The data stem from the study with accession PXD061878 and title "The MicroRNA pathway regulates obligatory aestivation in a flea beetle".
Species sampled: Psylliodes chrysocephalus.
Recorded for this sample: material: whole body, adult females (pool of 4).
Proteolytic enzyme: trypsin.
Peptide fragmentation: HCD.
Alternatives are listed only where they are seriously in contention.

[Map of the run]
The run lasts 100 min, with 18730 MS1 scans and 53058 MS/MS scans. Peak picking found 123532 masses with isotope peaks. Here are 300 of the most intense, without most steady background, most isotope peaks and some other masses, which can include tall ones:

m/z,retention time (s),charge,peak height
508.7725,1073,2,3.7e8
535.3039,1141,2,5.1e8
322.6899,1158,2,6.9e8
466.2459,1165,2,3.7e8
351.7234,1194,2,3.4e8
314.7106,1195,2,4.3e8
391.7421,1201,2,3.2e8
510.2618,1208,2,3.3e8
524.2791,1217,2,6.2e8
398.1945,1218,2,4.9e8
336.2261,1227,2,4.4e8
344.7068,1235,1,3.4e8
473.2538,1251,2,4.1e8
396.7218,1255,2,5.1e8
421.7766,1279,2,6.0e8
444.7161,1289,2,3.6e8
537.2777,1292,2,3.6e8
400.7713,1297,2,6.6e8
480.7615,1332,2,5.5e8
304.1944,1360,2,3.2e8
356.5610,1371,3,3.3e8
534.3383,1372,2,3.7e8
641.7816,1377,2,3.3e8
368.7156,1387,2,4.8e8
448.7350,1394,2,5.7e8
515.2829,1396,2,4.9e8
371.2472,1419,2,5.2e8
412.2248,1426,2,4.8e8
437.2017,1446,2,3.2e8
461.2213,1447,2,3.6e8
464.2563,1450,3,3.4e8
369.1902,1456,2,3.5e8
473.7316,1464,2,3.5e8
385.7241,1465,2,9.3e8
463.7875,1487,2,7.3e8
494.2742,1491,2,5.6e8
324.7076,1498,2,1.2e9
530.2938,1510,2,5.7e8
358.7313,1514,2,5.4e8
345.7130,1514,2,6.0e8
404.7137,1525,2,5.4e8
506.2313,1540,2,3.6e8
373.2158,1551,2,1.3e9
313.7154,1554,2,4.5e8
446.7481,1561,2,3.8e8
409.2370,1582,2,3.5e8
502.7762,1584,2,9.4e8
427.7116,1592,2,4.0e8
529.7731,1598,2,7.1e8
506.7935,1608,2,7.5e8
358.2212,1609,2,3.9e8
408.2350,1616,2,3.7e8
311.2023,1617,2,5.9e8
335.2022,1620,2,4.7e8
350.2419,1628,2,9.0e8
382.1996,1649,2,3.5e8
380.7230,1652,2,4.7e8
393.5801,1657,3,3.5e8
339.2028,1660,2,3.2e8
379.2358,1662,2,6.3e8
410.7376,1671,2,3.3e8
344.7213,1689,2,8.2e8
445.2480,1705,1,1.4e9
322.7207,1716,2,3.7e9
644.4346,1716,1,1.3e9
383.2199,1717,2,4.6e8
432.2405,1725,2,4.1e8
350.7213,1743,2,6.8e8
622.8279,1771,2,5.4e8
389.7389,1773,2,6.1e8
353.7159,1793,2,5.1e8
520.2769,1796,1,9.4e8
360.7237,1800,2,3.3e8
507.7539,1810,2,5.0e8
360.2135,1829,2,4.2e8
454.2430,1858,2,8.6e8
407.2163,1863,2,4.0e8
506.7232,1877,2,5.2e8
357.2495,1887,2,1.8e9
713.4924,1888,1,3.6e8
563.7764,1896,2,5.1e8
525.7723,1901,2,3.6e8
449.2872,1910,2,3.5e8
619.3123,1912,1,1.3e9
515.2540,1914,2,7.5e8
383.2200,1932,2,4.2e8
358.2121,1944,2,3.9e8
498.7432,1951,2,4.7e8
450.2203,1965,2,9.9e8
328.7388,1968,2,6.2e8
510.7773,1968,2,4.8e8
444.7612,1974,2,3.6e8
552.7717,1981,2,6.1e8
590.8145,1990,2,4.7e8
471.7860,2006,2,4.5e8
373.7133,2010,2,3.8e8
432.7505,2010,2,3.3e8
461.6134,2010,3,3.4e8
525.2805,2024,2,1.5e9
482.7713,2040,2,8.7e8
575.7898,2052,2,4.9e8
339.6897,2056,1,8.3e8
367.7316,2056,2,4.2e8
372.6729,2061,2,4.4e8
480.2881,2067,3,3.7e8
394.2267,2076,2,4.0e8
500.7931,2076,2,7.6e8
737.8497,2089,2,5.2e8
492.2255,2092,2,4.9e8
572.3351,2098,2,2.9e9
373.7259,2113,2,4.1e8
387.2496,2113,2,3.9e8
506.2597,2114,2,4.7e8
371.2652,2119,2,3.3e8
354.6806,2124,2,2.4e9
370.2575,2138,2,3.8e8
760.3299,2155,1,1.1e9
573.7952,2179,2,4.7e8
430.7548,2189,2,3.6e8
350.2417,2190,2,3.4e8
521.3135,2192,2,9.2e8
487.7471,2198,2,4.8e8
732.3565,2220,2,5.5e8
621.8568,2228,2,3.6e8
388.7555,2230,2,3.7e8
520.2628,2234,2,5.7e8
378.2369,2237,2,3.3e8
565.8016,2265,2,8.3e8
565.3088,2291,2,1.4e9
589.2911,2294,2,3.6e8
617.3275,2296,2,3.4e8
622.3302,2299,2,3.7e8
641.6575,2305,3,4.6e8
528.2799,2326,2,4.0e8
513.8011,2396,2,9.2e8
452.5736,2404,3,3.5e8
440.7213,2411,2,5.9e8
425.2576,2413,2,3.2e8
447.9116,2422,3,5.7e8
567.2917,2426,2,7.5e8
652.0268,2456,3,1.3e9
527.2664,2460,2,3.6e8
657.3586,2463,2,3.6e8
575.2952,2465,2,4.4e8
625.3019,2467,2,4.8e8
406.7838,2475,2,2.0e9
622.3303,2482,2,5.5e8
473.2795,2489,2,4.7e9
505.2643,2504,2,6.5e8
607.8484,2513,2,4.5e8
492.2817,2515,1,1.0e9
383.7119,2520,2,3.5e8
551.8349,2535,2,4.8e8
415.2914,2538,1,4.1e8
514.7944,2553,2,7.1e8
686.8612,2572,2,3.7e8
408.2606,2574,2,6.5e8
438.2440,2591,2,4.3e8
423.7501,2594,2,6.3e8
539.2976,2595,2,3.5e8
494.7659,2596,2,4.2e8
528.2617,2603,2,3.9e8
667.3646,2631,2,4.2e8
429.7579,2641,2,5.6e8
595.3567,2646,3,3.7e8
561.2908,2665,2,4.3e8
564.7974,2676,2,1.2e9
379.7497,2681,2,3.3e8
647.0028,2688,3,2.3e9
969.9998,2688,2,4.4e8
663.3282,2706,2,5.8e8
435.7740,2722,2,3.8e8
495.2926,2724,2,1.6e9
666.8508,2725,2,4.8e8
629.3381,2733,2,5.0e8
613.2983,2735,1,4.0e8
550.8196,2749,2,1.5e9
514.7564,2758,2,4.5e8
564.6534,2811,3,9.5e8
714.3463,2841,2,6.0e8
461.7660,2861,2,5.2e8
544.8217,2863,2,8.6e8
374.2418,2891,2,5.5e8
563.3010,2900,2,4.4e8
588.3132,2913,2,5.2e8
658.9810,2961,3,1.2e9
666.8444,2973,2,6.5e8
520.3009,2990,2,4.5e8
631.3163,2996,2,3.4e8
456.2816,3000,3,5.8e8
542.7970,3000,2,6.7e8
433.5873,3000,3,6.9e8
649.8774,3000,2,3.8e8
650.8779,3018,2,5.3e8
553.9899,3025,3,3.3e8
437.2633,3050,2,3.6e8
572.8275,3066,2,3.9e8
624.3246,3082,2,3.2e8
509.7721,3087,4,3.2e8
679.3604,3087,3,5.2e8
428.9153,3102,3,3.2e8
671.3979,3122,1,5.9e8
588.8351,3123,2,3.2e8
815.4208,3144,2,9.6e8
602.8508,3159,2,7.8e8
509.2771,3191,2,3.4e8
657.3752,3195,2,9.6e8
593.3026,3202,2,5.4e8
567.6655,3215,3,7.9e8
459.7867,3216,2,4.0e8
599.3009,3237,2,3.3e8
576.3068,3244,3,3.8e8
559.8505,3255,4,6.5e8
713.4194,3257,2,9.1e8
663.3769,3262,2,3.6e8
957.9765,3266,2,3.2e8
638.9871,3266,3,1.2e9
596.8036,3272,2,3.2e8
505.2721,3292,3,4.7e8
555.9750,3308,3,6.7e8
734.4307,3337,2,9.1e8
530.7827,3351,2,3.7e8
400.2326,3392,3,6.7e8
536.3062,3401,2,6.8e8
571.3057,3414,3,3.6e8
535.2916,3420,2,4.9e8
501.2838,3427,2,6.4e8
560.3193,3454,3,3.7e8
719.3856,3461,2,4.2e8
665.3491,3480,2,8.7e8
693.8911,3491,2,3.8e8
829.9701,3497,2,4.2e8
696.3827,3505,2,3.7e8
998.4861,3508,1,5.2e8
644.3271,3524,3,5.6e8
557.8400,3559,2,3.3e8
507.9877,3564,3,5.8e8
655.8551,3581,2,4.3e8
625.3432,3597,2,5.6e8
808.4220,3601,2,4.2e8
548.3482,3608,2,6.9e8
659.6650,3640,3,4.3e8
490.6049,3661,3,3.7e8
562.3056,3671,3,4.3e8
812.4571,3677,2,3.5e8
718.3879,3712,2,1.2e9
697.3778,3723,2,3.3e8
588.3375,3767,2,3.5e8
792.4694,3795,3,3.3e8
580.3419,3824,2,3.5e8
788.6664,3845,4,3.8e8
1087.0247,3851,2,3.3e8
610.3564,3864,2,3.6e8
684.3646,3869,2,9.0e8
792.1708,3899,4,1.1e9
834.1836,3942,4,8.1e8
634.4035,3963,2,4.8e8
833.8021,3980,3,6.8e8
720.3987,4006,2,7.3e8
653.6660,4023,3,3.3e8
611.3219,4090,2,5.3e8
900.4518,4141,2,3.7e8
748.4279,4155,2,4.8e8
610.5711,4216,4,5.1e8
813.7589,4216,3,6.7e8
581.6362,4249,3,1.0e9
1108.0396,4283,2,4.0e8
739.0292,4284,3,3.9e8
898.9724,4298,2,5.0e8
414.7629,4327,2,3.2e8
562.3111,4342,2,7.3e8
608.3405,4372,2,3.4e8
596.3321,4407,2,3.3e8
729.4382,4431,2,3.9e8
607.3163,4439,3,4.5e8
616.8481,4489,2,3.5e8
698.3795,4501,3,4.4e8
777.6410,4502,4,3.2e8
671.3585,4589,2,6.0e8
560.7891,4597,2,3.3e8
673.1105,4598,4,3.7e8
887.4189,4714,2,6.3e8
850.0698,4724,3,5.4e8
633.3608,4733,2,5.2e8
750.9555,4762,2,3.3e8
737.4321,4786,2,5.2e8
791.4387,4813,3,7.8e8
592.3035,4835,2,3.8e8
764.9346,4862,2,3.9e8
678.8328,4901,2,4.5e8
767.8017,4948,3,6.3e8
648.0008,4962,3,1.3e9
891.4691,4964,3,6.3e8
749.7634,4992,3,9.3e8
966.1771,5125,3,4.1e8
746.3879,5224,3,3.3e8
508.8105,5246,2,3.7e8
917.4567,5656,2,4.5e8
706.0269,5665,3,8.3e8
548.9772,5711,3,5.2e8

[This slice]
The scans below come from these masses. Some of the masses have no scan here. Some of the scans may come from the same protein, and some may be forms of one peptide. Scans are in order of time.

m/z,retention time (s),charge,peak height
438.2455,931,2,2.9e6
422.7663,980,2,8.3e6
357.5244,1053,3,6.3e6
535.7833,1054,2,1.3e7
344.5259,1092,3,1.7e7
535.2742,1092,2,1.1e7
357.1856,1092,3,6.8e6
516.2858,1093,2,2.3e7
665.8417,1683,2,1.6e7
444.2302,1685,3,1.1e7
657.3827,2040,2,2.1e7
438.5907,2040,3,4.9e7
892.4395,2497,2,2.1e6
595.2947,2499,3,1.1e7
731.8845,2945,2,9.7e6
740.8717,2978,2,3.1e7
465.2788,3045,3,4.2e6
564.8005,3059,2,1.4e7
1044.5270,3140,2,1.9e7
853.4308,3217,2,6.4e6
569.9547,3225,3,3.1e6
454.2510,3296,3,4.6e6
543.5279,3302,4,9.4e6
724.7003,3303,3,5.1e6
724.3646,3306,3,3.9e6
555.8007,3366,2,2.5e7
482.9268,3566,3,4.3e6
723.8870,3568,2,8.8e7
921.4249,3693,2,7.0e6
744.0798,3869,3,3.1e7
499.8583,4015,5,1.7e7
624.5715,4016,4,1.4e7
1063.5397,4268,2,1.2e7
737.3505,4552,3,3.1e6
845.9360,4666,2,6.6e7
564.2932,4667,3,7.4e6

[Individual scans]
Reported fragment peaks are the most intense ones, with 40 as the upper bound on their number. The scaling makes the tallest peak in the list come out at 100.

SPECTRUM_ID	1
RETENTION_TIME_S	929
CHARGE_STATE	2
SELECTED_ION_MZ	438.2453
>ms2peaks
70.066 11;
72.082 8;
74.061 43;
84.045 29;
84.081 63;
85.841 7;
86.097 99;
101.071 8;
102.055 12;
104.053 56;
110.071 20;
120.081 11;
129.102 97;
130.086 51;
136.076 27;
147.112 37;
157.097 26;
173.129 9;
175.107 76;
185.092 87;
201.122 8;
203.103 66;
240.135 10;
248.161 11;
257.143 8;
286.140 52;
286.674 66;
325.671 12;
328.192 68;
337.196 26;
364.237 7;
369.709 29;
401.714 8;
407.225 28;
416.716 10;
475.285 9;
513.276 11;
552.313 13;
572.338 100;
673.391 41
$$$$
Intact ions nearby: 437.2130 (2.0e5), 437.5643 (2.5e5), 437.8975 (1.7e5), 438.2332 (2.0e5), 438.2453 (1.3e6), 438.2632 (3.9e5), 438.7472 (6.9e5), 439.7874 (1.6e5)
Putative IDs:
1. TTTPGGLTK | 0.99
Source protein: GH18 domain-containing protein (PSYICH_LOCUS14919, A0A9P0D8C6)
Marked peaks: y1 at 147.112, y2 at 248.161, y5 at 475.285, y6 at 572.338, y6++ at 286.674, y7 at 673.391, y7++ at 337.196, b2 at 203.103, y1-H2O at 129.102, y1-NH3 at 130.086, y4-NH3++ at 201.122, y7-H2O++ at 328.192, b2-H2O at 185.092, b3-H2O at 286.140, a1 at 74.061, a2 at 175.107, Imm-P at 70.066, Imm-K-NH3 at 84.081, Imm-L/I at 86.097

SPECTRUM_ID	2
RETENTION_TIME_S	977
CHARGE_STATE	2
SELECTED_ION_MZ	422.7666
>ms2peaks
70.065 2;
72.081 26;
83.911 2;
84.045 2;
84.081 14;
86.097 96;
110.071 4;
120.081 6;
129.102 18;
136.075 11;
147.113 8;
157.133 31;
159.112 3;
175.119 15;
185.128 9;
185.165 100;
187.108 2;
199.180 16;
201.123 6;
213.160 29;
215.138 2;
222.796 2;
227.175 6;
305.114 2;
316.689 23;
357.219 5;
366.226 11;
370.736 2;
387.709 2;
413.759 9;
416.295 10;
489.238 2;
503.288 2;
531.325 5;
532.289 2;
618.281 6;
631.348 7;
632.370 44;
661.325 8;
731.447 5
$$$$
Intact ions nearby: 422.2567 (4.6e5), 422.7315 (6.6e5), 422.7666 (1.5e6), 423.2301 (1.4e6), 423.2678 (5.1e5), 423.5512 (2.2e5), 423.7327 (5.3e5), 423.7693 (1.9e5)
Putative IDs:
1. LVTDLKR | 0.95
Source protein: GH18 domain-containing protein (PSYICH_LOCUS14919, A0A9P0D8C6)
Marked peaks: y1 at 175.119, y3 at 416.295, y4 at 531.325, y5 at 632.370, y5++ at 316.689, y6 at 731.447, y6++ at 366.226, b2 at 213.160, y6-H2O++ at 357.219, a2 at 185.165, parent-H2O++ at 413.759, int(VT) at 201.123, Imm-V at 72.081, Imm-K-NH3 at 84.081, Imm-L/I at 86.097

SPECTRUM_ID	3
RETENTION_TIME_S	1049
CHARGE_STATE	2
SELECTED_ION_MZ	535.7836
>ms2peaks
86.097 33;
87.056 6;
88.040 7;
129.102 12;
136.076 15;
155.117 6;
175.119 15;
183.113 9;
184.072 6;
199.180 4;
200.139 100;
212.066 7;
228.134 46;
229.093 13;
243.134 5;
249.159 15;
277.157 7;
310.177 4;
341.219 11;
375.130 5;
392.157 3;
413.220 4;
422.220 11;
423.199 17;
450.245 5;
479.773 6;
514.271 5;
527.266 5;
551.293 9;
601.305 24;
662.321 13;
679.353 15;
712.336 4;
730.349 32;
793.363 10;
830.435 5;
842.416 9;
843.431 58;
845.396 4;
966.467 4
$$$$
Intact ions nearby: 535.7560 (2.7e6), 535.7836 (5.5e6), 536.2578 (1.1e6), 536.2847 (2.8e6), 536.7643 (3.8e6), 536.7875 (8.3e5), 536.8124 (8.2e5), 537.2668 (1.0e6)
Putative IDs:
1. NILESTTHR | 0.99
Source protein: GH18 domain-containing protein (PSYICH_LOCUS14919, A0A9P0D8C6)
Marked peaks: y1 at 175.119, y3 at 413.220, y4 at 514.271, y5 at 601.305, y6 at 730.349, y7 at 843.431, y7++ at 422.220, b2 at 228.134, b3 at 341.219, y6-H2O at 712.336, a1 at 87.056, a2 at 200.139, parent-NH3++ at 527.266, int(LE) at 243.134, Imm-L/I at 86.097

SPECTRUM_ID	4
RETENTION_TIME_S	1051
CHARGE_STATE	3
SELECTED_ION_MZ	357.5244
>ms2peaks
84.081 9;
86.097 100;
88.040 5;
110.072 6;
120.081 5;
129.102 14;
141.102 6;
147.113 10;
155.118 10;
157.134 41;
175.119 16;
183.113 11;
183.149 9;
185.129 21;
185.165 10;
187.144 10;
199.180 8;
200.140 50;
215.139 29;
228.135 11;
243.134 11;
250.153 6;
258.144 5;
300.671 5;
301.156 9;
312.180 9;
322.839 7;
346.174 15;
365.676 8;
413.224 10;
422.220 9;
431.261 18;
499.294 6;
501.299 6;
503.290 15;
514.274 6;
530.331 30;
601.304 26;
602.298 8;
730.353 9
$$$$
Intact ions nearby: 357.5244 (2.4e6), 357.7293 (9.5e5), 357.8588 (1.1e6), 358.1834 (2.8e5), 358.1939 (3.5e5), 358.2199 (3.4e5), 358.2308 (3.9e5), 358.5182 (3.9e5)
Same neutral mass as scan 3, at another charge and at about the same time. The peaks in common include scan 3's b2, y1, y3, y4, y5, y6 and y7++.
Putative IDs:
1. NILESTTHR | 0.99
Source protein: GH18 domain-containing protein (PSYICH_LOCUS14919, A0A9P0D8C6)
Marked peaks: y1 at 175.119, y2 at 312.180, y3 at 413.224, y4 at 514.274, y5 at 601.304, y5++ at 301.156, y6 at 730.353, y6++ at 365.676, y7++ at 422.220, b2 at 228.135, a2 at 200.140, int(LE-CO) at 215.139, int(LE) at 243.134, Imm-L/I at 86.097, Imm-H at 110.072

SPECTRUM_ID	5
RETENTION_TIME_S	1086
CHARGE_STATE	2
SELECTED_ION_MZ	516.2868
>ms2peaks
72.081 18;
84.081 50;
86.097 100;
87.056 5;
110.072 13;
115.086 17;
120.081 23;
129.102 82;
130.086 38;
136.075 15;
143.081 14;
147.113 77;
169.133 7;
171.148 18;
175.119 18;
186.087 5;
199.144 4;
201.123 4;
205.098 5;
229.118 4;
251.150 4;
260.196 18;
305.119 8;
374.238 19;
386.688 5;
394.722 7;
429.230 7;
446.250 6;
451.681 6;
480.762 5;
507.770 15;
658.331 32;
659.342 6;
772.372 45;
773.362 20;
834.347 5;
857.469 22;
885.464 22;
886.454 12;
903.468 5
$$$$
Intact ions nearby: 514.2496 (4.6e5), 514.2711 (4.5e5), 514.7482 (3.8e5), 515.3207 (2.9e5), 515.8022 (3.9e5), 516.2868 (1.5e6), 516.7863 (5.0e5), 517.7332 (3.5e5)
Putative IDs:
1. AAFRPDNLK | 0.99
Source protein: GH18 domain-containing protein (PSYICH_LOCUS14919, A0A9P0D8C6)
Marked peaks: y1 at 147.113, y2 at 260.196, y3 at 374.238, y8++ at 480.762, b2 at 143.081, b4 at 446.250, b6 at 658.331, b7 at 772.372, b7++ at 386.688, b8 at 885.464, y1-H2O at 129.102, y1-NH3 at 130.086, b4-NH3 at 429.230, a2 at 115.086, parent-NH3++ at 507.770, Imm-K-NH3 at 84.081, Imm-L/I at 86.097, Imm-N at 87.056, Imm-F at 120.081

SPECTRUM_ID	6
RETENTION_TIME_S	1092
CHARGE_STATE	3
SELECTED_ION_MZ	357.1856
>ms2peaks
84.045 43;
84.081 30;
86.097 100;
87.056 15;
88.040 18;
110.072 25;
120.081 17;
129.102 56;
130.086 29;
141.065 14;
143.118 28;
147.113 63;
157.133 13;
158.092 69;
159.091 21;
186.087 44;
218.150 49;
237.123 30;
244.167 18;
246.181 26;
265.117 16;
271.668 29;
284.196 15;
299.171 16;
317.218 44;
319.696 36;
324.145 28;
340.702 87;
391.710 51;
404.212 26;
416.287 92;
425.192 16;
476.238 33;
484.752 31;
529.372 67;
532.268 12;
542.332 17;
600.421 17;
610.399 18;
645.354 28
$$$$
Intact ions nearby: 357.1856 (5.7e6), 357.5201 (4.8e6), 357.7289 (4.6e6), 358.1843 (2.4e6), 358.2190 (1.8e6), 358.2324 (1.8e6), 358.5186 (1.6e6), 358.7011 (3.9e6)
Putative IDs:
1. TWHLQGEAK | 0.99
Source protein: GH18 domain-containing protein (PSYICH_LOCUS14919, A0A9P0D8C6)
Marked peaks: y1 at 147.113, y2 at 218.150, y4 at 404.212, y5 at 532.268, y6 at 645.354, y7++ at 391.710, y8++ at 484.752, b3 at 425.192, y1-H2O at 129.102, y1-NH3 at 130.086, y8-NH3++ at 476.238, int(LQG) at 299.171, Imm-E-H2O at 84.045, Imm-K-NH3 at 84.081, Imm-L/I at 86.097, Imm-H at 110.072, Imm-W at 159.091

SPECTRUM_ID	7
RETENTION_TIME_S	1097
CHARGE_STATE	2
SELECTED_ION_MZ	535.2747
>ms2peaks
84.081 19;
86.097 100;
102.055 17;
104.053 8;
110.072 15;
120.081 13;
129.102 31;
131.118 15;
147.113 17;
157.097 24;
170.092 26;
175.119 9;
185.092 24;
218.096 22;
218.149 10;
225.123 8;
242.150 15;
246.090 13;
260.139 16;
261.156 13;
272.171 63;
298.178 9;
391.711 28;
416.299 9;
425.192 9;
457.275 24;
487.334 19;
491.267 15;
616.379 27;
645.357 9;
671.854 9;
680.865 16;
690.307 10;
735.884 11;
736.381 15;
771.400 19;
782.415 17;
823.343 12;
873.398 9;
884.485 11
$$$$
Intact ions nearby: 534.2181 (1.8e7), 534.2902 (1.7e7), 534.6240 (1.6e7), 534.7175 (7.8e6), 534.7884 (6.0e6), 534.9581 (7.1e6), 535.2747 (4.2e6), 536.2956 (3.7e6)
Same neutral mass as scan 6, in a different charge state and at about the same time. The peaks in common include scan 6's b3, y1, y2, y6 and y7++.
Putative IDs:
1. TWHLQGEAK | 0.99
Source protein: GH18 domain-containing protein (PSYICH_LOCUS14919, A0A9P0D8C6)
Marked peaks: y1 at 147.113, y2 at 218.149, y6 at 645.357, y7 at 782.415, y7++ at 391.711, b3 at 425.192, y1-H2O at 129.102, a2 at 260.139, Imm-K-NH3 at 84.081, Imm-L/I at 86.097, Imm-E at 102.055, Imm-H at 110.072

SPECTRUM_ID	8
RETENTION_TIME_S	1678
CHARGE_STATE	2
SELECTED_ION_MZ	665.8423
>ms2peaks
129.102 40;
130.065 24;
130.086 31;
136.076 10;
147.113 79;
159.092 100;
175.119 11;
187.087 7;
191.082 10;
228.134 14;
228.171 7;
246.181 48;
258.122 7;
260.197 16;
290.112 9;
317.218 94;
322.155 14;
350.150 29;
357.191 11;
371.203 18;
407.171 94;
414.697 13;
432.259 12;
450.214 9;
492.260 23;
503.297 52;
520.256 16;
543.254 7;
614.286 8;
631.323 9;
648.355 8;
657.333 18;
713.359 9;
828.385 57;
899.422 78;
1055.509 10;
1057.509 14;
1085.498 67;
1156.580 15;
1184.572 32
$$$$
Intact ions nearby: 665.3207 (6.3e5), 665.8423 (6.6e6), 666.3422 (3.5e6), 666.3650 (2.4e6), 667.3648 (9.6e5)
Putative IDs:
1. RVDENVDAWVK | 0.99
Source protein: GH18 domain-containing protein (PSYICH_LOCUS14919, A0A9P0D8C6)
Marked peaks: y1 at 147.113, y2 at 246.181, y3 at 432.259, y4 at 503.297, b3 at 371.203, b5 at 614.286, b6 at 713.359, b7 at 828.385, b7++ at 414.697, b8 at 899.422, b8++ at 450.214, b9 at 1085.498, b9++ at 543.254, b10 at 1184.572, y1-H2O at 129.102, y1-NH3 at 130.086, y2-H2O at 228.171, a9 at 1057.509, a10 at 1156.580, parent-NH3++ at 657.333, int(AW) at 258.122, int(AWV) at 357.191, Imm-W at 159.092

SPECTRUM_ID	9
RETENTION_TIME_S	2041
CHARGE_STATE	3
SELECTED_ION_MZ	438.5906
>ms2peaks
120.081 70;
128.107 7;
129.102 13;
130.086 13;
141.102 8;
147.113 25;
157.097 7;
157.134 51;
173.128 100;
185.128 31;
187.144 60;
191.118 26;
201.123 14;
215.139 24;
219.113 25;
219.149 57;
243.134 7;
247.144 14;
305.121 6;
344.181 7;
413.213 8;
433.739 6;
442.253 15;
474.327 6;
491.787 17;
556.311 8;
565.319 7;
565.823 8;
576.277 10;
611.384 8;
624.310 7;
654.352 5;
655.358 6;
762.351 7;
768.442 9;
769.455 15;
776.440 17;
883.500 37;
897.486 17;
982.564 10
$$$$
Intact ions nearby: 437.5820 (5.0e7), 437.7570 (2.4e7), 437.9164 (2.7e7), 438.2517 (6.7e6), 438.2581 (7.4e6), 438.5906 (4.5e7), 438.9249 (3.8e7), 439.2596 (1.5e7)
Putative IDs:
1. LAFVNSAHTLIK | 0.99
Source protein: GH18 domain-containing protein (PSYICH_LOCUS14919, A0A9P0D8C6)
Marked peaks: y1 at 147.113, y3++ at 187.144, y4 at 474.327, y5 at 611.384, y7 at 769.455, y8 at 883.500, y8++ at 442.253, y9 at 982.564, y9++ at 491.787, y10++ at 565.319, b2 at 185.128, y1-H2O at 129.102, y1-NH3 at 130.086, y8-NH3++ at 433.739, y10-H2O++ at 556.311, a2 at 157.134, int(AF-CO) at 191.118, int(TL) at 215.139, int(AF) at 219.113, int(FV-CO) at 219.149, int(FV) at 247.144, Imm-F at 120.081, y10++ iso1 at 565.823

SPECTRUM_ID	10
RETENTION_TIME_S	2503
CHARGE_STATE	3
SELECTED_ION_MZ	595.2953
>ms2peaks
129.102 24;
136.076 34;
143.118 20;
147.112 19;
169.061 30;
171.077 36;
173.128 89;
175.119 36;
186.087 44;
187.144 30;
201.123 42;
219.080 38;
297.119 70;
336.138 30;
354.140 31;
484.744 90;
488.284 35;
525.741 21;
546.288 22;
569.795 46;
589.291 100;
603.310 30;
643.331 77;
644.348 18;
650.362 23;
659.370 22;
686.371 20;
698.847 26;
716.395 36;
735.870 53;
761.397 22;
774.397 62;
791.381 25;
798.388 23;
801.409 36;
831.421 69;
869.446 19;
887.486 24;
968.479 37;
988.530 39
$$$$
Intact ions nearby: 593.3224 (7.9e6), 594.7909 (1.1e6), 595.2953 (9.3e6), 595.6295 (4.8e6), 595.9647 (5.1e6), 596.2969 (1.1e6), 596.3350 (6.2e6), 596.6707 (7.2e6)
Putative IDs:
1. QGQGQFGLHDLDEAIR | 0.99
Source protein: GH18 domain-containing protein (PSYICH_LOCUS14919, A0A9P0D8C6)
Marked peaks: y1 at 175.119, y4 at 488.284, y5 at 603.310, y6 at 716.395, y7 at 831.421, y8 at 968.479, y8++ at 484.744, y10++ at 569.795, y11++ at 643.331, y13++ at 735.870, b2 at 186.087, y12-NH3++ at 698.847, y14-NH3++ at 791.381, b2-NH3 at 169.061, b3-NH3 at 297.119, b4-NH3 at 354.140, b8-H2O at 798.388, b10-H2O++ at 525.741, parent-H2O+++ at 589.291

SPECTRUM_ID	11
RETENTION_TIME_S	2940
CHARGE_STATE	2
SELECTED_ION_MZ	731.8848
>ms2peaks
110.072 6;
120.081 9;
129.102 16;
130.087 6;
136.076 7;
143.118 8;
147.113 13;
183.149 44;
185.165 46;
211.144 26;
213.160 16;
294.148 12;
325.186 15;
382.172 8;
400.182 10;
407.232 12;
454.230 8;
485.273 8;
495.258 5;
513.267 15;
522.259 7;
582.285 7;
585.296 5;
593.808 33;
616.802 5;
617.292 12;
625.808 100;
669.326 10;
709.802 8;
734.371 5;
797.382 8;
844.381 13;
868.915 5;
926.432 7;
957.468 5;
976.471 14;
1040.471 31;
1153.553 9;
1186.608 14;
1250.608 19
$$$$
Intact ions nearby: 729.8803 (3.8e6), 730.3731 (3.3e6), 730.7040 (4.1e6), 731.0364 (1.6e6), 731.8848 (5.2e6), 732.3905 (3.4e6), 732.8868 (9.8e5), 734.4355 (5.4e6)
Putative IDs:
1. LVPLNEQFDIM[+15.9949]K | 0.99
Source protein: GH18 domain-containing protein (PSYICH_LOCUS14919, A0A9P0D8C6)
Marked peaks: y1 at 147.113, y2 at 294.148, y3 at 407.232, y4 at 522.259, y5 at 669.326, y6 at 797.382, y7 at 926.432, y8 at 1040.471, y9 at 1153.553, y10 at 1250.608, y10++ at 625.808, b2 at 213.160, y1-H2O at 129.102, y1-NH3 at 130.087, y8-CH4SO at 976.471, y10-CH4SO at 1186.608, y10-CH4SO++ at 593.808, y10-H2O++ at 616.802, y10-NH3++ at 617.292, a2 at 185.165, int(PL-CO) at 183.149, int(PL) at 211.144, int(PLN) at 325.186, int(PLNE) at 454.230, int(PLNEQ) at 582.285, Imm-F at 120.081

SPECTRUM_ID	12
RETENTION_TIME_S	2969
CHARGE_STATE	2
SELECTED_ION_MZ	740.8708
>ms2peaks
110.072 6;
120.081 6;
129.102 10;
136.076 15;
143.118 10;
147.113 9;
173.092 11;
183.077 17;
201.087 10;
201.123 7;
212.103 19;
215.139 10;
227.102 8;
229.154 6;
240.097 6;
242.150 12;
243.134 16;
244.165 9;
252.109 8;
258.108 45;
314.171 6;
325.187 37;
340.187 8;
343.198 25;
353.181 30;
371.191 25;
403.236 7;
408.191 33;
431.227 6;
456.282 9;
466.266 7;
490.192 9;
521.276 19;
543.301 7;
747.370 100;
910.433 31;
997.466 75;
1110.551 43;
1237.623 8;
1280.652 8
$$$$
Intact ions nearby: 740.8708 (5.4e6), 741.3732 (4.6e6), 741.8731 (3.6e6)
Putative IDs:
1. EAGLLSYPEIC[+57.0215]TK | 0.99
Source protein: GH18 domain-containing protein (PSYICH_LOCUS14919, A0A9P0D8C6)
Marked peaks: y1 at 147.113, y3 at 408.191, y4 at 521.276, y6 at 747.370, y7 at 910.433, y8 at 997.466, y9 at 1110.551, y11 at 1280.652, b2 at 201.087, b3 at 258.108, b4 at 371.191, y1-H2O at 129.102, b2-H2O at 183.077, b3-H2O at 240.097, b4-H2O at 353.181, b5-H2O at 466.266, a2 at 173.092, a4 at 343.198, int(LS) at 201.123, int(EI-CO) at 215.139, int(PE) at 227.102, int(AGL) at 242.150, int(EI) at 243.134, int(PEI) at 340.187, Imm-Y at 136.076

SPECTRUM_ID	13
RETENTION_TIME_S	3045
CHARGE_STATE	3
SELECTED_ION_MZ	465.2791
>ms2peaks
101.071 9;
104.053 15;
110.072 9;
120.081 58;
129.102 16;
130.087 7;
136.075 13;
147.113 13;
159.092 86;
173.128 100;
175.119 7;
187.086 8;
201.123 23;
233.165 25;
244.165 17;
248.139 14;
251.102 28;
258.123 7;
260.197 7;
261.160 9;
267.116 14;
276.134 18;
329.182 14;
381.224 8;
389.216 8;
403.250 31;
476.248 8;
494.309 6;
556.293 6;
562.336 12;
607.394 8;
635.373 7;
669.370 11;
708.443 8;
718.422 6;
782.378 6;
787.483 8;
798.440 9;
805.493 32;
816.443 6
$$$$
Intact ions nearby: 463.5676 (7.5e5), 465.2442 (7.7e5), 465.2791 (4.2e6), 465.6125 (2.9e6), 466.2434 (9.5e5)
Putative IDs:
1. SIQFIPTLLHPK | 0.99
Source protein: Glucose-methanol-choline oxidoreductase N-terminal domain-containing protein (PSYICH_LOCUS12871, A0A9P0D4A1)
Marked peaks: y1 at 147.113, y2 at 244.165, y3 at 381.224, y4 at 494.309, y5 at 607.394, y6 at 708.443, y7 at 805.493, y7++ at 403.250, b2 at 201.123, b3 at 329.182, b4 at 476.248, y1-H2O at 129.102, y1-NH3 at 130.087, y7-H2O at 787.483, a2 at 173.128, int(FI-CO) at 233.165, int(QF-CO) at 248.139, int(FI) at 261.160, int(QF) at 276.134, int(IQF) at 389.216, int(PTLLH) at 562.336, Imm-Q at 101.071, Imm-H at 110.072, Imm-F at 120.081

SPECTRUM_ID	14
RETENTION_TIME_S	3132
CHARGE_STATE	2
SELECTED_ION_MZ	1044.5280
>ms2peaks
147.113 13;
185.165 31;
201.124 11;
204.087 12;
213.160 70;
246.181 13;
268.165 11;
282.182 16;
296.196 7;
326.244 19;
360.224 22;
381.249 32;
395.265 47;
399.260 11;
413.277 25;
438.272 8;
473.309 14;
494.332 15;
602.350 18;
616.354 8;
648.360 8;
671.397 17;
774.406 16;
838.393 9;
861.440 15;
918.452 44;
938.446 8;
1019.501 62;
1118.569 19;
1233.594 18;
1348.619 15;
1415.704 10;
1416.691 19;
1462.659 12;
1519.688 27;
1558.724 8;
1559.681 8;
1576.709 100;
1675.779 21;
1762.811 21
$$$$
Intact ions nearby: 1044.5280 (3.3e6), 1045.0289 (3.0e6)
Putative IDs:
1. VLLSVGGNDDVTGSGDELNVK | 0.99
Source protein: GH18 domain-containing protein (PSYICH_LOCUS14919, A0A9P0D8C6)
Marked peaks: y1 at 147.113, y2 at 246.181, y3 at 360.224, y4 at 473.309, y5 at 602.350, y7 at 774.406, y9 at 918.452, y10 at 1019.501, y11 at 1118.569, y12 at 1233.594, y13 at 1348.619, y14 at 1462.659, y15 at 1519.688, y16 at 1576.709, y17 at 1675.779, y17++ at 838.393, y18 at 1762.811, y19++ at 938.446, b2 at 213.160, b3 at 326.244, b4 at 413.277, y16-NH3 at 1559.681, b4-H2O at 395.265, b5-H2O at 494.332, a2 at 185.165, int(LS) at 201.124

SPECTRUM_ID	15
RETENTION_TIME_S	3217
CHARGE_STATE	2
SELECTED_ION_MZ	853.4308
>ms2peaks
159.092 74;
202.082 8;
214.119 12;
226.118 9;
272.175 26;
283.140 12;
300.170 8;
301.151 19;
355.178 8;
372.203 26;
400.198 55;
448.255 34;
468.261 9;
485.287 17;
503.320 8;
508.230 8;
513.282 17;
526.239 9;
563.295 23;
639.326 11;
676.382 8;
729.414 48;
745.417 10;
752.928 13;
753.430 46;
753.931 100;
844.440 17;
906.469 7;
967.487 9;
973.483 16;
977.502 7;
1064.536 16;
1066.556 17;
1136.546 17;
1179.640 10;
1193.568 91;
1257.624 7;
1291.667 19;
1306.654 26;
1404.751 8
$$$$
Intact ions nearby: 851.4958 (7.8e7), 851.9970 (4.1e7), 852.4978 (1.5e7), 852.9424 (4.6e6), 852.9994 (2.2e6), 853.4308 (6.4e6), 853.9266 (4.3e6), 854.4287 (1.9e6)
Putative IDs:
1. GGVWIGYEDPETAAIK | 0.90
Source protein: GH18 domain-containing protein (PSYICH_LOCUS14919, A0A9P0D8C6)
Marked peaks: y5 at 503.320, y7 at 729.414, y8 at 844.440, y9 at 973.483, y10 at 1136.546, y11 at 1193.568, y12 at 1306.654, b3 at 214.119, b4 at 400.198, b5 at 513.282, a4 at 372.203, a5 at 485.287, int(WI-CO) at 272.175, int(WI) at 300.170, Imm-W at 159.092

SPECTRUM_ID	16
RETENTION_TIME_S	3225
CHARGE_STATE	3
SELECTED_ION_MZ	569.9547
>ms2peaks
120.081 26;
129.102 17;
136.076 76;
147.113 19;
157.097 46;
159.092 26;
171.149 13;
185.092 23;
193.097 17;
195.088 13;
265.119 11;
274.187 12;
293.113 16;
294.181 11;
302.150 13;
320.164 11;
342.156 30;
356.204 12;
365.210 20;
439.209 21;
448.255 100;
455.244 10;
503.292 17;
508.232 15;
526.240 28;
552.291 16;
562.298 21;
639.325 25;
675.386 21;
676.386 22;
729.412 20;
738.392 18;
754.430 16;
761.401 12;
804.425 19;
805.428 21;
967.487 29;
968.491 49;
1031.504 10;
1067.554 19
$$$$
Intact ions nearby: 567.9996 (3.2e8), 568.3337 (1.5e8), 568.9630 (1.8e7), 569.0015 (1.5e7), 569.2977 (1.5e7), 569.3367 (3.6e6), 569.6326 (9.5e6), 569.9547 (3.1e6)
Putative IDs:
1. GGVWIGYEDPETAAIK isolated at M+2 | 0.60
2. none of these | 0.40
Source protein: GH18 domain-containing protein (PSYICH_LOCUS14919, A0A9P0D8C6), if the peptide is right
Marked peaks: y1 at 147.113, y7 at 729.412, y7++ at 365.210, y1-H2O at 129.102, y7-H2O++ at 356.204, b6-H2O at 552.291, Imm-Y at 136.076, Imm-W at 159.092

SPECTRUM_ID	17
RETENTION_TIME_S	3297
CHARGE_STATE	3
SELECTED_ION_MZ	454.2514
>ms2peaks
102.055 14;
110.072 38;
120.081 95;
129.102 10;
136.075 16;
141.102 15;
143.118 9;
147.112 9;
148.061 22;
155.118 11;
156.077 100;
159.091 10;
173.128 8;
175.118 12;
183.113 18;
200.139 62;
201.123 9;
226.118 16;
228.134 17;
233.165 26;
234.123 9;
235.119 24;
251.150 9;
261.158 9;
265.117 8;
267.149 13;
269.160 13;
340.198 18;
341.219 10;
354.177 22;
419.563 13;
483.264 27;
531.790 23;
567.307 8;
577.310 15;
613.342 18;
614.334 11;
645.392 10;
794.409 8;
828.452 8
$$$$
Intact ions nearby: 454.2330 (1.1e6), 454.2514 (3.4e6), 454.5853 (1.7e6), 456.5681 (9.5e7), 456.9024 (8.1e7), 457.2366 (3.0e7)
Putative IDs:
1. NLAPHLDFIALH | 0.99
Source protein: GH18 domain-containing protein (PSYICH_LOCUS14919, A0A9P0D8C6)
Marked peaks: y1 at 156.077, y2 at 269.160, y3 at 340.198, y8++ at 483.264, y9++ at 531.790, y10++ at 567.307, b2 at 228.134, y2-H2O at 251.150, a2 at 200.139, int(FI-CO) at 233.165, int(PH) at 235.119, int(FI) at 261.158, Imm-H at 110.072, Imm-F at 120.081

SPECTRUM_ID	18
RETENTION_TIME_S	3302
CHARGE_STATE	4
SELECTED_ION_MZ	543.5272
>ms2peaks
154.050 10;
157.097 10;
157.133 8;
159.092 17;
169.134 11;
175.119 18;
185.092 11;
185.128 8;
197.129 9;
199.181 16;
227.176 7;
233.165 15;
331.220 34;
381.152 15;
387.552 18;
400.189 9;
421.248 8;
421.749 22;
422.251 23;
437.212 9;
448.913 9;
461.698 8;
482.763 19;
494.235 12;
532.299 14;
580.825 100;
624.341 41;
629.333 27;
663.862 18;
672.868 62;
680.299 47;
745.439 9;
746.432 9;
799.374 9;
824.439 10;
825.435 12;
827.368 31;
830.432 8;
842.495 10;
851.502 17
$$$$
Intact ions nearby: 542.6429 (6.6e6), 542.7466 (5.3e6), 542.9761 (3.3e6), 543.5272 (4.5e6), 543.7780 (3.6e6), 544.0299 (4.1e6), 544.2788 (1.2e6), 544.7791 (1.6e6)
Putative IDs:
1. NEHLADFPSPVYELIDRR | 0.99
Source protein: GH18 domain-containing protein (PSYICH_LOCUS14919, A0A9P0D8C6)
Marked peaks: y1 at 175.119, y2 at 331.220, y7++ at 482.763, y8++ at 532.299, y9++ at 580.825, y9+++ at 387.552, y10++ at 624.341, y11++ at 672.868, y11+++ at 448.913, b3 at 381.152, b4 at 494.235, b6 at 680.299, b7 at 827.368, y11-H2O++ at 663.862, y14-H2O++ at 830.432, a7 at 799.374, int(PS-CO) at 157.097, int(LA-CO) at 157.133, int(PV-CO) at 169.134, int(PS) at 185.092, int(LA) at 185.128, int(PV) at 197.129, int(LI-CO) at 199.181, int(LI) at 227.176, int(HLAD) at 437.212

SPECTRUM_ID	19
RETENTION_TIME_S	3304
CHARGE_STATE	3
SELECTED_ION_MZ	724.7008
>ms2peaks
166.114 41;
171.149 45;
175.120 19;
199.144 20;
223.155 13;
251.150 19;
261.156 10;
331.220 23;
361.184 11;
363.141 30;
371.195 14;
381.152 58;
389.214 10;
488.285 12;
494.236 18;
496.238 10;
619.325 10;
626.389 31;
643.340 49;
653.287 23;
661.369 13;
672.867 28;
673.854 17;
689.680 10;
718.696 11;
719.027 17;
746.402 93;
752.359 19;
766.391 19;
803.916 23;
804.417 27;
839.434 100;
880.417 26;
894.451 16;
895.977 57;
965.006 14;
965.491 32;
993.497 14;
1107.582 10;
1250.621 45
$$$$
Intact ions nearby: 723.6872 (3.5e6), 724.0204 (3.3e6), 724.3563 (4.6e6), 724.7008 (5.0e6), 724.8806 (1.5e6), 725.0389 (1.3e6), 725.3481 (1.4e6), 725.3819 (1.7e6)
Putative IDs:
1. NEHLADFPSPVYELIDRR isolated at M+1 | 0.90
Source protein: GH18 domain-containing protein (PSYICH_LOCUS14919, A0A9P0D8C6)
Marked peaks: y1 at 175.120, y2 at 331.220, y2++ at 166.114, y11++ at 672.867, y12++ at 746.402, y13++ at 803.916, y14++ at 839.434, y15++ at 895.977, y16+++ at 643.340, b3 at 381.152, b4 at 494.236, b3-H2O at 363.141, parent-NH3+++ at 718.696, int(HL-CO) at 223.155, int(HL) at 251.150, parent-NH3+++ iso1 at 719.027, y13++ iso1 at 804.417

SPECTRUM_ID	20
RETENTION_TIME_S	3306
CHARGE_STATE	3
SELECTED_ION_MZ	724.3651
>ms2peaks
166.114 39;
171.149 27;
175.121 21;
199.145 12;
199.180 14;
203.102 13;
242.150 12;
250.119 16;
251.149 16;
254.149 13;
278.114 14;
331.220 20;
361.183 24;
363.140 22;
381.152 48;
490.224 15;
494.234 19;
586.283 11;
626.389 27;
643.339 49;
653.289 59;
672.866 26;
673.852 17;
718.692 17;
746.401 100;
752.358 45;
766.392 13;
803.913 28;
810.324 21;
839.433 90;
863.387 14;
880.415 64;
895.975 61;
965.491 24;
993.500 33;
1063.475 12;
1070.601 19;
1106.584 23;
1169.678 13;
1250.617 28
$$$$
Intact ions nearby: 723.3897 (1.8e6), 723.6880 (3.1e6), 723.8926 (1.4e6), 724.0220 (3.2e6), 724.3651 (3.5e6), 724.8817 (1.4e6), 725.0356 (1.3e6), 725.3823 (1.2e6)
Same neutral mass as scan 18, in a different charge state and at about the same time. Shared peaks include that scan's b3, b4, y1, y2 and y11++.
Putative IDs:
1. NEHLADFPSPVYELIDRR | 0.90
Source protein: GH18 domain-containing protein (PSYICH_LOCUS14919, A0A9P0D8C6)
Marked peaks: y1 at 175.121, y2 at 331.220, y2++ at 166.114, y11++ at 672.866, y12++ at 746.401, y13++ at 803.913, y14++ at 839.433, y15++ at 895.975, y16+++ at 643.339, b3 at 381.152, b4 at 494.234, b3-H2O at 363.140, parent-NH3+++ at 718.692, int(HL) at 251.149

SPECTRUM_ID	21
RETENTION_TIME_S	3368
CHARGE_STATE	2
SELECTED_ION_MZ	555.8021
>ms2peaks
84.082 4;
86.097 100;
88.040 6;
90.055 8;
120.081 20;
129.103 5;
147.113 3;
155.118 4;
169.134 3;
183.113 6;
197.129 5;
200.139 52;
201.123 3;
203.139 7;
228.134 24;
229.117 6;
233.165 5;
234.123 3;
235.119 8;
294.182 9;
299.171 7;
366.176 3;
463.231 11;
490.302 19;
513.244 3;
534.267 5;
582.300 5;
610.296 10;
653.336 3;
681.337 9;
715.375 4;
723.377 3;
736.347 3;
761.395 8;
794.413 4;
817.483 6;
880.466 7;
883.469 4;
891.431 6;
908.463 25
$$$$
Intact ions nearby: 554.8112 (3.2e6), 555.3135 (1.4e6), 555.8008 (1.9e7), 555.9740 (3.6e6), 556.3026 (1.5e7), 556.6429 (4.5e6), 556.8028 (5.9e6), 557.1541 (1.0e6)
Putative IDs:
1. NLAPHLDFIA | 0.99
Source protein: GH18 domain-containing protein (PSYICH_LOCUS14919, A0A9P0D8C6)
Marked peaks: y1 at 90.055, y2 at 203.139, y6 at 715.375, y8 at 883.469, b2 at 228.134, b3 at 299.171, b7 at 761.395, b8 at 908.463, y7-H2O at 794.413, b8-NH3 at 891.431, a2 at 200.139, a8 at 880.466, int(LD-CO) at 201.123, int(LD) at 229.117, int(PH) at 235.119, int(HLD) at 366.176, int(PHLD) at 463.231, int(HLDF) at 513.244, int(PHLDF) at 610.296, int(PHLDFI) at 723.377, Imm-L/I at 86.097, Imm-D at 88.040, Imm-F at 120.081

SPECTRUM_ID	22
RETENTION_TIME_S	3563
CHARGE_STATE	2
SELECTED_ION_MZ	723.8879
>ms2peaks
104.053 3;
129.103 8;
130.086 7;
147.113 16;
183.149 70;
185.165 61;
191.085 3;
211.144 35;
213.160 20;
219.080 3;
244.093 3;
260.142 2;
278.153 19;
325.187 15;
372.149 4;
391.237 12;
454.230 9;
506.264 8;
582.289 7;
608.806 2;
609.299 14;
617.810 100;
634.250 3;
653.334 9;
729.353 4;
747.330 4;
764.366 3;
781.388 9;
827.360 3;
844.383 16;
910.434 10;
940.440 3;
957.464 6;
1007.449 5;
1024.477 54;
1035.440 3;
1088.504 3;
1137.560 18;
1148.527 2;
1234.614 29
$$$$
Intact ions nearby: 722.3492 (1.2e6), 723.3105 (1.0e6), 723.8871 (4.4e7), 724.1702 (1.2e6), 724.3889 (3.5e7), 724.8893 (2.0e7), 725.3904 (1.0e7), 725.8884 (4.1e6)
Compared with scan 11, this peptide measures about 15.99 Da lighter. The peaks in common include scan 11's b2 and y1. Shifted by that mass: that scan's y2 to 278.153, y3 to 391.237, y4 to 506.264, y5 to 653.334, y6 to 781.388.
Putative IDs:
1. LVPLNEQFDIMK | 0.99
Source protein: GH18 domain-containing protein (PSYICH_LOCUS14919, A0A9P0D8C6)
Marked peaks: y1 at 147.113, y2 at 278.153, y3 at 391.237, y4 at 506.264, y5 at 653.334, y6 at 781.388, y7 at 910.434, y8 at 1024.477, y9 at 1137.560, y10 at 1234.614, y10++ at 617.810, b2 at 213.160, y1-H2O at 129.103, y1-NH3 at 130.086, y2-H2O at 260.142, y6-NH3 at 764.366, y8-NH3 at 1007.449, y10-H2O++ at 608.806, y10-NH3++ at 609.299, a2 at 185.165, int(PL-CO) at 183.149, int(PL) at 211.144, int(NE) at 244.093, int(PLN) at 325.187, int(NEQ) at 372.149, int(PLNE) at 454.230, int(PLNEQ) at 582.289, int(PLNEQF) at 729.353, Imm-M at 104.053

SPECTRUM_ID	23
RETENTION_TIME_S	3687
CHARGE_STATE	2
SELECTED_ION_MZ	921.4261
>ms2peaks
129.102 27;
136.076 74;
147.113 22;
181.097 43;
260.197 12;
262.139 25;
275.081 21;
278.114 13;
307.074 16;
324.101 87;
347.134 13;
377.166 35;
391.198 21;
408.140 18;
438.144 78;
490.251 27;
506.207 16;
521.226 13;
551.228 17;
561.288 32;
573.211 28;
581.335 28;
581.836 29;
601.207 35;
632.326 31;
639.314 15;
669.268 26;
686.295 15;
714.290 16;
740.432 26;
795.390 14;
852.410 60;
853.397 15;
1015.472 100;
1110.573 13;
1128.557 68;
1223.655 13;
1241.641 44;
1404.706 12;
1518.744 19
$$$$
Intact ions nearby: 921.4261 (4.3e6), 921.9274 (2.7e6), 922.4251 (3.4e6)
Putative IDs:
1. YC[+57.0215]NYLIYGYAAIDDK | 0.99
Source protein: GH18 domain-containing protein (PSYICH_LOCUS14919, A0A9P0D8C6)
Marked peaks: y1 at 147.113, y2 at 262.139, y3 at 377.166, y4 at 490.251, y5 at 561.288, y6 at 632.326, y7 at 795.390, y8 at 852.410, y9 at 1015.472, y10 at 1128.557, y11 at 1241.641, y12 at 1404.706, y13 at 1518.744, b2 at 324.101, b3 at 438.144, b4 at 601.207, b5 at 714.290, y1-H2O at 129.102, a4 at 573.211, a5 at 686.295, int(C[+57.0215]N) at 275.081, int(NY) at 278.114, int(NYL) at 391.198, int(C[+57.0215]NYL) at 551.228, Imm-Y at 136.076

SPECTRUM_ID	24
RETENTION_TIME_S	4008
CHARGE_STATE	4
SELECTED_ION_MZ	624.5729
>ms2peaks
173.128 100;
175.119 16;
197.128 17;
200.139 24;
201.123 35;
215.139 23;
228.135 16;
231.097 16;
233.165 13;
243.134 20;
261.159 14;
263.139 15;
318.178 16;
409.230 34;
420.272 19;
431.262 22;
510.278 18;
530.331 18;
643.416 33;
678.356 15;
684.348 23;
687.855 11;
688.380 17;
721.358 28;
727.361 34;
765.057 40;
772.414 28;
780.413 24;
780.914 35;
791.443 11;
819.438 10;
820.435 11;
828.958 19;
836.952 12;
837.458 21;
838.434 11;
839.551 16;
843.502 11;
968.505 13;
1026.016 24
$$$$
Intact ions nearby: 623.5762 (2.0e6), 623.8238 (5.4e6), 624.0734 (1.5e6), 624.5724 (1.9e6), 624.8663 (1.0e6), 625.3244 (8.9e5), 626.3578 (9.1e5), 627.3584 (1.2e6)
Putative IDs:
1. NLAPHLDFIALHAFDFYTPHR | 0.90
Source protein: GH18 domain-containing protein (PSYICH_LOCUS14919, A0A9P0D8C6)
Marked peaks: y1 at 175.119, y3 at 409.230, y4 at 510.278, b2 at 228.135, b14++ at 780.914, b15++ at 838.434, a2 at 200.139

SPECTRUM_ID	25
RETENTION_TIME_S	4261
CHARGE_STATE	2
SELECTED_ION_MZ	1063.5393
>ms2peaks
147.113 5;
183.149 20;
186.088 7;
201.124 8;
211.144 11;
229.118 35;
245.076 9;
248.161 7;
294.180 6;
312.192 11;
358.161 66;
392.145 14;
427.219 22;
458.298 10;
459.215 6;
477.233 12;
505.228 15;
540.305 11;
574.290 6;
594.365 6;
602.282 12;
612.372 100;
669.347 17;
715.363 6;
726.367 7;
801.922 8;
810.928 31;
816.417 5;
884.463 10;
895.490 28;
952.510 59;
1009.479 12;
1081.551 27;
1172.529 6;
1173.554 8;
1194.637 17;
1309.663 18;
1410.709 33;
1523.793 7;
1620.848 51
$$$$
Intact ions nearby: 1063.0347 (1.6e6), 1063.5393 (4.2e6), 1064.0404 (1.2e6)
Putative IDs:
1. IDEFPITDLEGPGEPGPLTK isolated at M+1 | 0.99
Source protein: GH18 domain-containing protein (PSYICH_LOCUS14919, A0A9P0D8C6)
Marked peaks: y1 at 147.113, y2 at 248.161, y4 at 458.298, y6 at 612.372, y9 at 895.490, y10 at 952.510, y11 at 1081.551, y12 at 1194.637, y13 at 1309.663, y14 at 1410.709, y15 at 1523.793, y16 at 1620.848, y16++ at 810.928, y17++ at 884.463, b2 at 229.118, b3 at 358.161, b4 at 505.228, b5 at 602.282, b6 at 715.363, b7 at 816.417, y6-H2O at 594.365, y16-H2O++ at 801.922, a2 at 201.124, a4 at 477.233, a5 at 574.290, int(PI-CO) at 183.149, int(PI) at 211.144, int(DE) at 245.076, int(PIT-H2O) at 294.180, int(PIT) at 312.192, int(DEF) at 392.145, int(PITD) at 427.219, int(PITDL) at 540.305, int(PITDLE) at 669.347

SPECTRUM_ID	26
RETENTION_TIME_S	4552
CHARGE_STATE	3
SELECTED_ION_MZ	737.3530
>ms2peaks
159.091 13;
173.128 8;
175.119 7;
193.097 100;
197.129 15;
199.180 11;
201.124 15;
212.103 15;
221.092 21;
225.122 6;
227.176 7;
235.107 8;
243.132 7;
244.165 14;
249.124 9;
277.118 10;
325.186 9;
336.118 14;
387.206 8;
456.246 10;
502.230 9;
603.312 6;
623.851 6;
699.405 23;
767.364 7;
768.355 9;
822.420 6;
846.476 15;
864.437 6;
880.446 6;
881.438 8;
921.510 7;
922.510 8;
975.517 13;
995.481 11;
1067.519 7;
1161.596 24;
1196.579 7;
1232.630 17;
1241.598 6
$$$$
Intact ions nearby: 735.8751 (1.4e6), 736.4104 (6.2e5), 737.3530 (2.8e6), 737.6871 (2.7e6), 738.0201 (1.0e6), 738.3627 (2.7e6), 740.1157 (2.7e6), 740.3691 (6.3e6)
Putative IDs:
1. GYDFD[-18.0106]GLDLAWEFPETKPK | 0.45
2. GYDFDGLD[-18.0106]LAWEFPETKPK | 0.45
3. none of these | 0.10
The doubt is over which residue is modified.
Source protein: GH18 domain-containing protein (PSYICH_LOCUS14919, A0A9P0D8C6)
Marked peaks for the first candidate: y2 at 244.165, y6 at 699.405, y7 at 846.476, y8 at 975.517, y9 at 1161.596, y10 at 1232.630, y15++ at 864.437, y17++ at 995.481, b2 at 221.092, b3 at 336.118, a2 at 193.097, int(EF-CO) at 249.124, int(EF) at 277.118, int(PETK) at 456.246, Imm-W at 159.091

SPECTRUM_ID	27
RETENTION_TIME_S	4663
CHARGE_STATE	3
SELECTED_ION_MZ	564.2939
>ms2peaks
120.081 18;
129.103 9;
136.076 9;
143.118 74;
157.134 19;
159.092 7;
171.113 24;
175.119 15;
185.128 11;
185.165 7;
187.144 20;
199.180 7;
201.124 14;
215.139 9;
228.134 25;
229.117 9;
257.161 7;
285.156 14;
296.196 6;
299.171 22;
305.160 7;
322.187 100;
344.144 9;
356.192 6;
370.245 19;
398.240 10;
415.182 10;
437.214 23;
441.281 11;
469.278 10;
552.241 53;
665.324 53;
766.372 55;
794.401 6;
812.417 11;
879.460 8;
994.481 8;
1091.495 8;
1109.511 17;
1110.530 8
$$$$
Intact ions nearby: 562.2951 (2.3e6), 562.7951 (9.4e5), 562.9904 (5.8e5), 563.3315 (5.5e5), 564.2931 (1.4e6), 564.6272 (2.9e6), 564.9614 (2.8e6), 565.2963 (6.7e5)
Putative IDs:
1. GLGGIAIDDLTLDDFR | 0.99
Source protein: GH18 domain-containing protein (PSYICH_LOCUS14919, A0A9P0D8C6)
Marked peaks: y1 at 175.119, y2 at 322.187, y3 at 437.214, y4 at 552.241, y5 at 665.324, y6 at 766.372, y7 at 879.460, y8 at 994.481, y9 at 1109.511, b2 at 171.113, b3 at 228.134, b4 at 285.156, b5 at 398.240, b6 at 469.278, b9 at 812.417, y2-NH3 at 305.160, y9-H2O at 1091.495, b9-H2O at 794.401, a2 at 143.118, a4 at 257.161, a5 at 370.245, a6 at 441.281, int(IA-CO) at 157.134, int(IA) at 185.128, int(LT-CO) at 187.144, int(ID-CO) at 201.124, int(LT) at 215.139, int(ID) at 229.117, int(GGIA) at 299.171, int(IDD) at 344.144, int(AIDD) at 415.182, Imm-F at 120.081

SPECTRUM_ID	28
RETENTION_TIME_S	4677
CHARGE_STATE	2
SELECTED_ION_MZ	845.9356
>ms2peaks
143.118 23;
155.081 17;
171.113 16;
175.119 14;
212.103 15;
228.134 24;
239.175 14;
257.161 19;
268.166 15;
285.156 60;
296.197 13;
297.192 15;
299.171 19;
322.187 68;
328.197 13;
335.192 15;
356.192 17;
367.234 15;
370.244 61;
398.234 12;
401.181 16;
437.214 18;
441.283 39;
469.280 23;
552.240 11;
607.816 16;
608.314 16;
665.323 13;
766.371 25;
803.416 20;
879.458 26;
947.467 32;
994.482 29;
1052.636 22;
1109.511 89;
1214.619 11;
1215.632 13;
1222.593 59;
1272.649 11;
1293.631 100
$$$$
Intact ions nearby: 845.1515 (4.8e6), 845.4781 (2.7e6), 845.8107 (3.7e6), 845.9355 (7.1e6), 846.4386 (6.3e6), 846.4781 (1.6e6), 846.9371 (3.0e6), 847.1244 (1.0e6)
Same neutral mass as scan 27, at another charge and at about the same time. Shared peaks include that scan's y2, y3, y4, y5, y6, y7, y8 and y9.
Putative IDs:
1. GLGGIAIDDLTLDDFR | 0.99
Source protein: GH18 domain-containing protein (PSYICH_LOCUS14919, A0A9P0D8C6)
Marked peaks: y1 at 175.119, y2 at 322.187, y3 at 437.214, y4 at 552.240, y5 at 665.323, y6 at 766.371, y7 at 879.458, y8 at 994.482, y9 at 1109.511, y10 at 1222.593, y11 at 1293.631, b2 at 171.113, b3 at 228.134, b4 at 285.156, b6 at 469.280, a2 at 143.118, a4 at 257.161, a6 at 441.283, int(GGIA) at 299.171
Probably co-isolated: KLGVVDLLVDPLGPGLGSPEEITSK/3 at m/z 845.15, with y3 at 335.192, y7 at 803.416, y9 at 947.467, b10 at 1052.636, y12 at 1214.619

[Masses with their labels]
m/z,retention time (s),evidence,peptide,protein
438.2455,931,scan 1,TTTPGGLTK,GH18 domain-containing protein (A0A9P0D8C6)
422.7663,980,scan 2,LVTDLKR,GH18 domain-containing protein (A0A9P0D8C6)
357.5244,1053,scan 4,NILESTTHR,GH18 domain-containing protein (A0A9P0D8C6)
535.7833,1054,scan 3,NILESTTHR,GH18 domain-containing protein (A0A9P0D8C6)
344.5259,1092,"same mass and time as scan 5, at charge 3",AAFRPDNLK,GH18 domain-containing protein (A0A9P0D8C6)
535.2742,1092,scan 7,TWHLQGEAK,GH18 domain-containing protein (A0A9P0D8C6)
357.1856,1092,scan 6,TWHLQGEAK,GH18 domain-containing protein (A0A9P0D8C6)
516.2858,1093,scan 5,AAFRPDNLK,GH18 domain-containing protein (A0A9P0D8C6)
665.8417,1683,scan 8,RVDENVDAWVK,GH18 domain-containing protein (A0A9P0D8C6)
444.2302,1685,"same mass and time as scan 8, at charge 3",RVDENVDAWVK,GH18 domain-containing protein (A0A9P0D8C6)
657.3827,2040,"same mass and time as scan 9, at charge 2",LAFVNSAHTLIK,GH18 domain-containing protein (A0A9P0D8C6)
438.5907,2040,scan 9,LAFVNSAHTLIK,GH18 domain-containing protein (A0A9P0D8C6)
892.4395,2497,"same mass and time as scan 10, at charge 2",QGQGQFGLHDLDEAIR,GH18 domain-containing protein (A0A9P0D8C6)
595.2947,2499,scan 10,QGQGQFGLHDLDEAIR,GH18 domain-containing protein (A0A9P0D8C6)
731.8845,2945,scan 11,LVPLNEQFDIM[+15.9949]K,GH18 domain-containing protein (A0A9P0D8C6)
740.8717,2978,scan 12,EAGLLSYPEIC[+57.0215]TK,GH18 domain-containing protein (A0A9P0D8C6)
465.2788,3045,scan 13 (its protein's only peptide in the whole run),SIQFIPTLLHPK,Glucose-methanol-choline oxidoreductase N-terminal domain-containing protein (A0A9P0D4A1) (rests on one peptide)
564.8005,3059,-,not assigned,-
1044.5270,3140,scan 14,VLLSVGGNDDVTGSGDELNVK,GH18 domain-containing protein (A0A9P0D8C6)
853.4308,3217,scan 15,GGVWIGYEDPETAAIK,GH18 domain-containing protein (A0A9P0D8C6)
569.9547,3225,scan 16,GGVWIGYEDPETAAIK isolated at M+2 (uncertain),"GH18 domain-containing protein (A0A9P0D8C6), if the peptide is right"
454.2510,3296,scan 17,NLAPHLDFIALH,GH18 domain-containing protein (A0A9P0D8C6)
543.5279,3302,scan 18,NEHLADFPSPVYELIDRR,GH18 domain-containing protein (A0A9P0D8C6)
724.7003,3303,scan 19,NEHLADFPSPVYELIDRR isolated at M+1,GH18 domain-containing protein (A0A9P0D8C6)
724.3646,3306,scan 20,NEHLADFPSPVYELIDRR,GH18 domain-containing protein (A0A9P0D8C6)
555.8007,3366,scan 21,NLAPHLDFIA,GH18 domain-containing protein (A0A9P0D8C6)
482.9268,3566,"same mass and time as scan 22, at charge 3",LVPLNEQFDIMK,GH18 domain-containing protein (A0A9P0D8C6)
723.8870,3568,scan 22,LVPLNEQFDIMK,GH18 domain-containing protein (A0A9P0D8C6)
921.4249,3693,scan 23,YC[+57.0215]NYLIYGYAAIDDK,GH18 domain-containing protein (A0A9P0D8C6)
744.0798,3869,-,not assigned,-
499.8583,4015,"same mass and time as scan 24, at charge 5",NLAPHLDFIALHAFDFYTPHR,GH18 domain-containing protein (A0A9P0D8C6)
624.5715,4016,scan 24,NLAPHLDFIALHAFDFYTPHR,GH18 domain-containing protein (A0A9P0D8C6)
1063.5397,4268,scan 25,IDEFPITDLEGPGEPGPLTK isolated at M+1,GH18 domain-containing protein (A0A9P0D8C6)
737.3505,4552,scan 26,GYDFD[-18.0106]GLDLAWEFPETKPK (site uncertain),GH18 domain-containing protein (A0A9P0D8C6)
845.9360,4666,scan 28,GLGGIAIDDLTLDDFR,GH18 domain-containing protein (A0A9P0D8C6)
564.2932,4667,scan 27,GLGGIAIDDLTLDDFR,GH18 domain-containing protein (A0A9P0D8C6)

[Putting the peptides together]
- Scans 1, 2, 3, 4, 5, 6, 7, 8, 9, 10, 11, 12, 14, 15, 17, 18, 19, 20, 21, 22, 23, 24, 25, 26, 27 and 28: 20 peptides of GH18 domain-containing protein (PSYICH_LOCUS14919, A0A9P0D8C6). These scans cover residues 35-65, 69-80, 85-91, 98-118, 121-160, 203-211, 230-278, 300-341, 346-354, 376-391 and 399-414 of its 432 residues. Scan 16 may belong here too.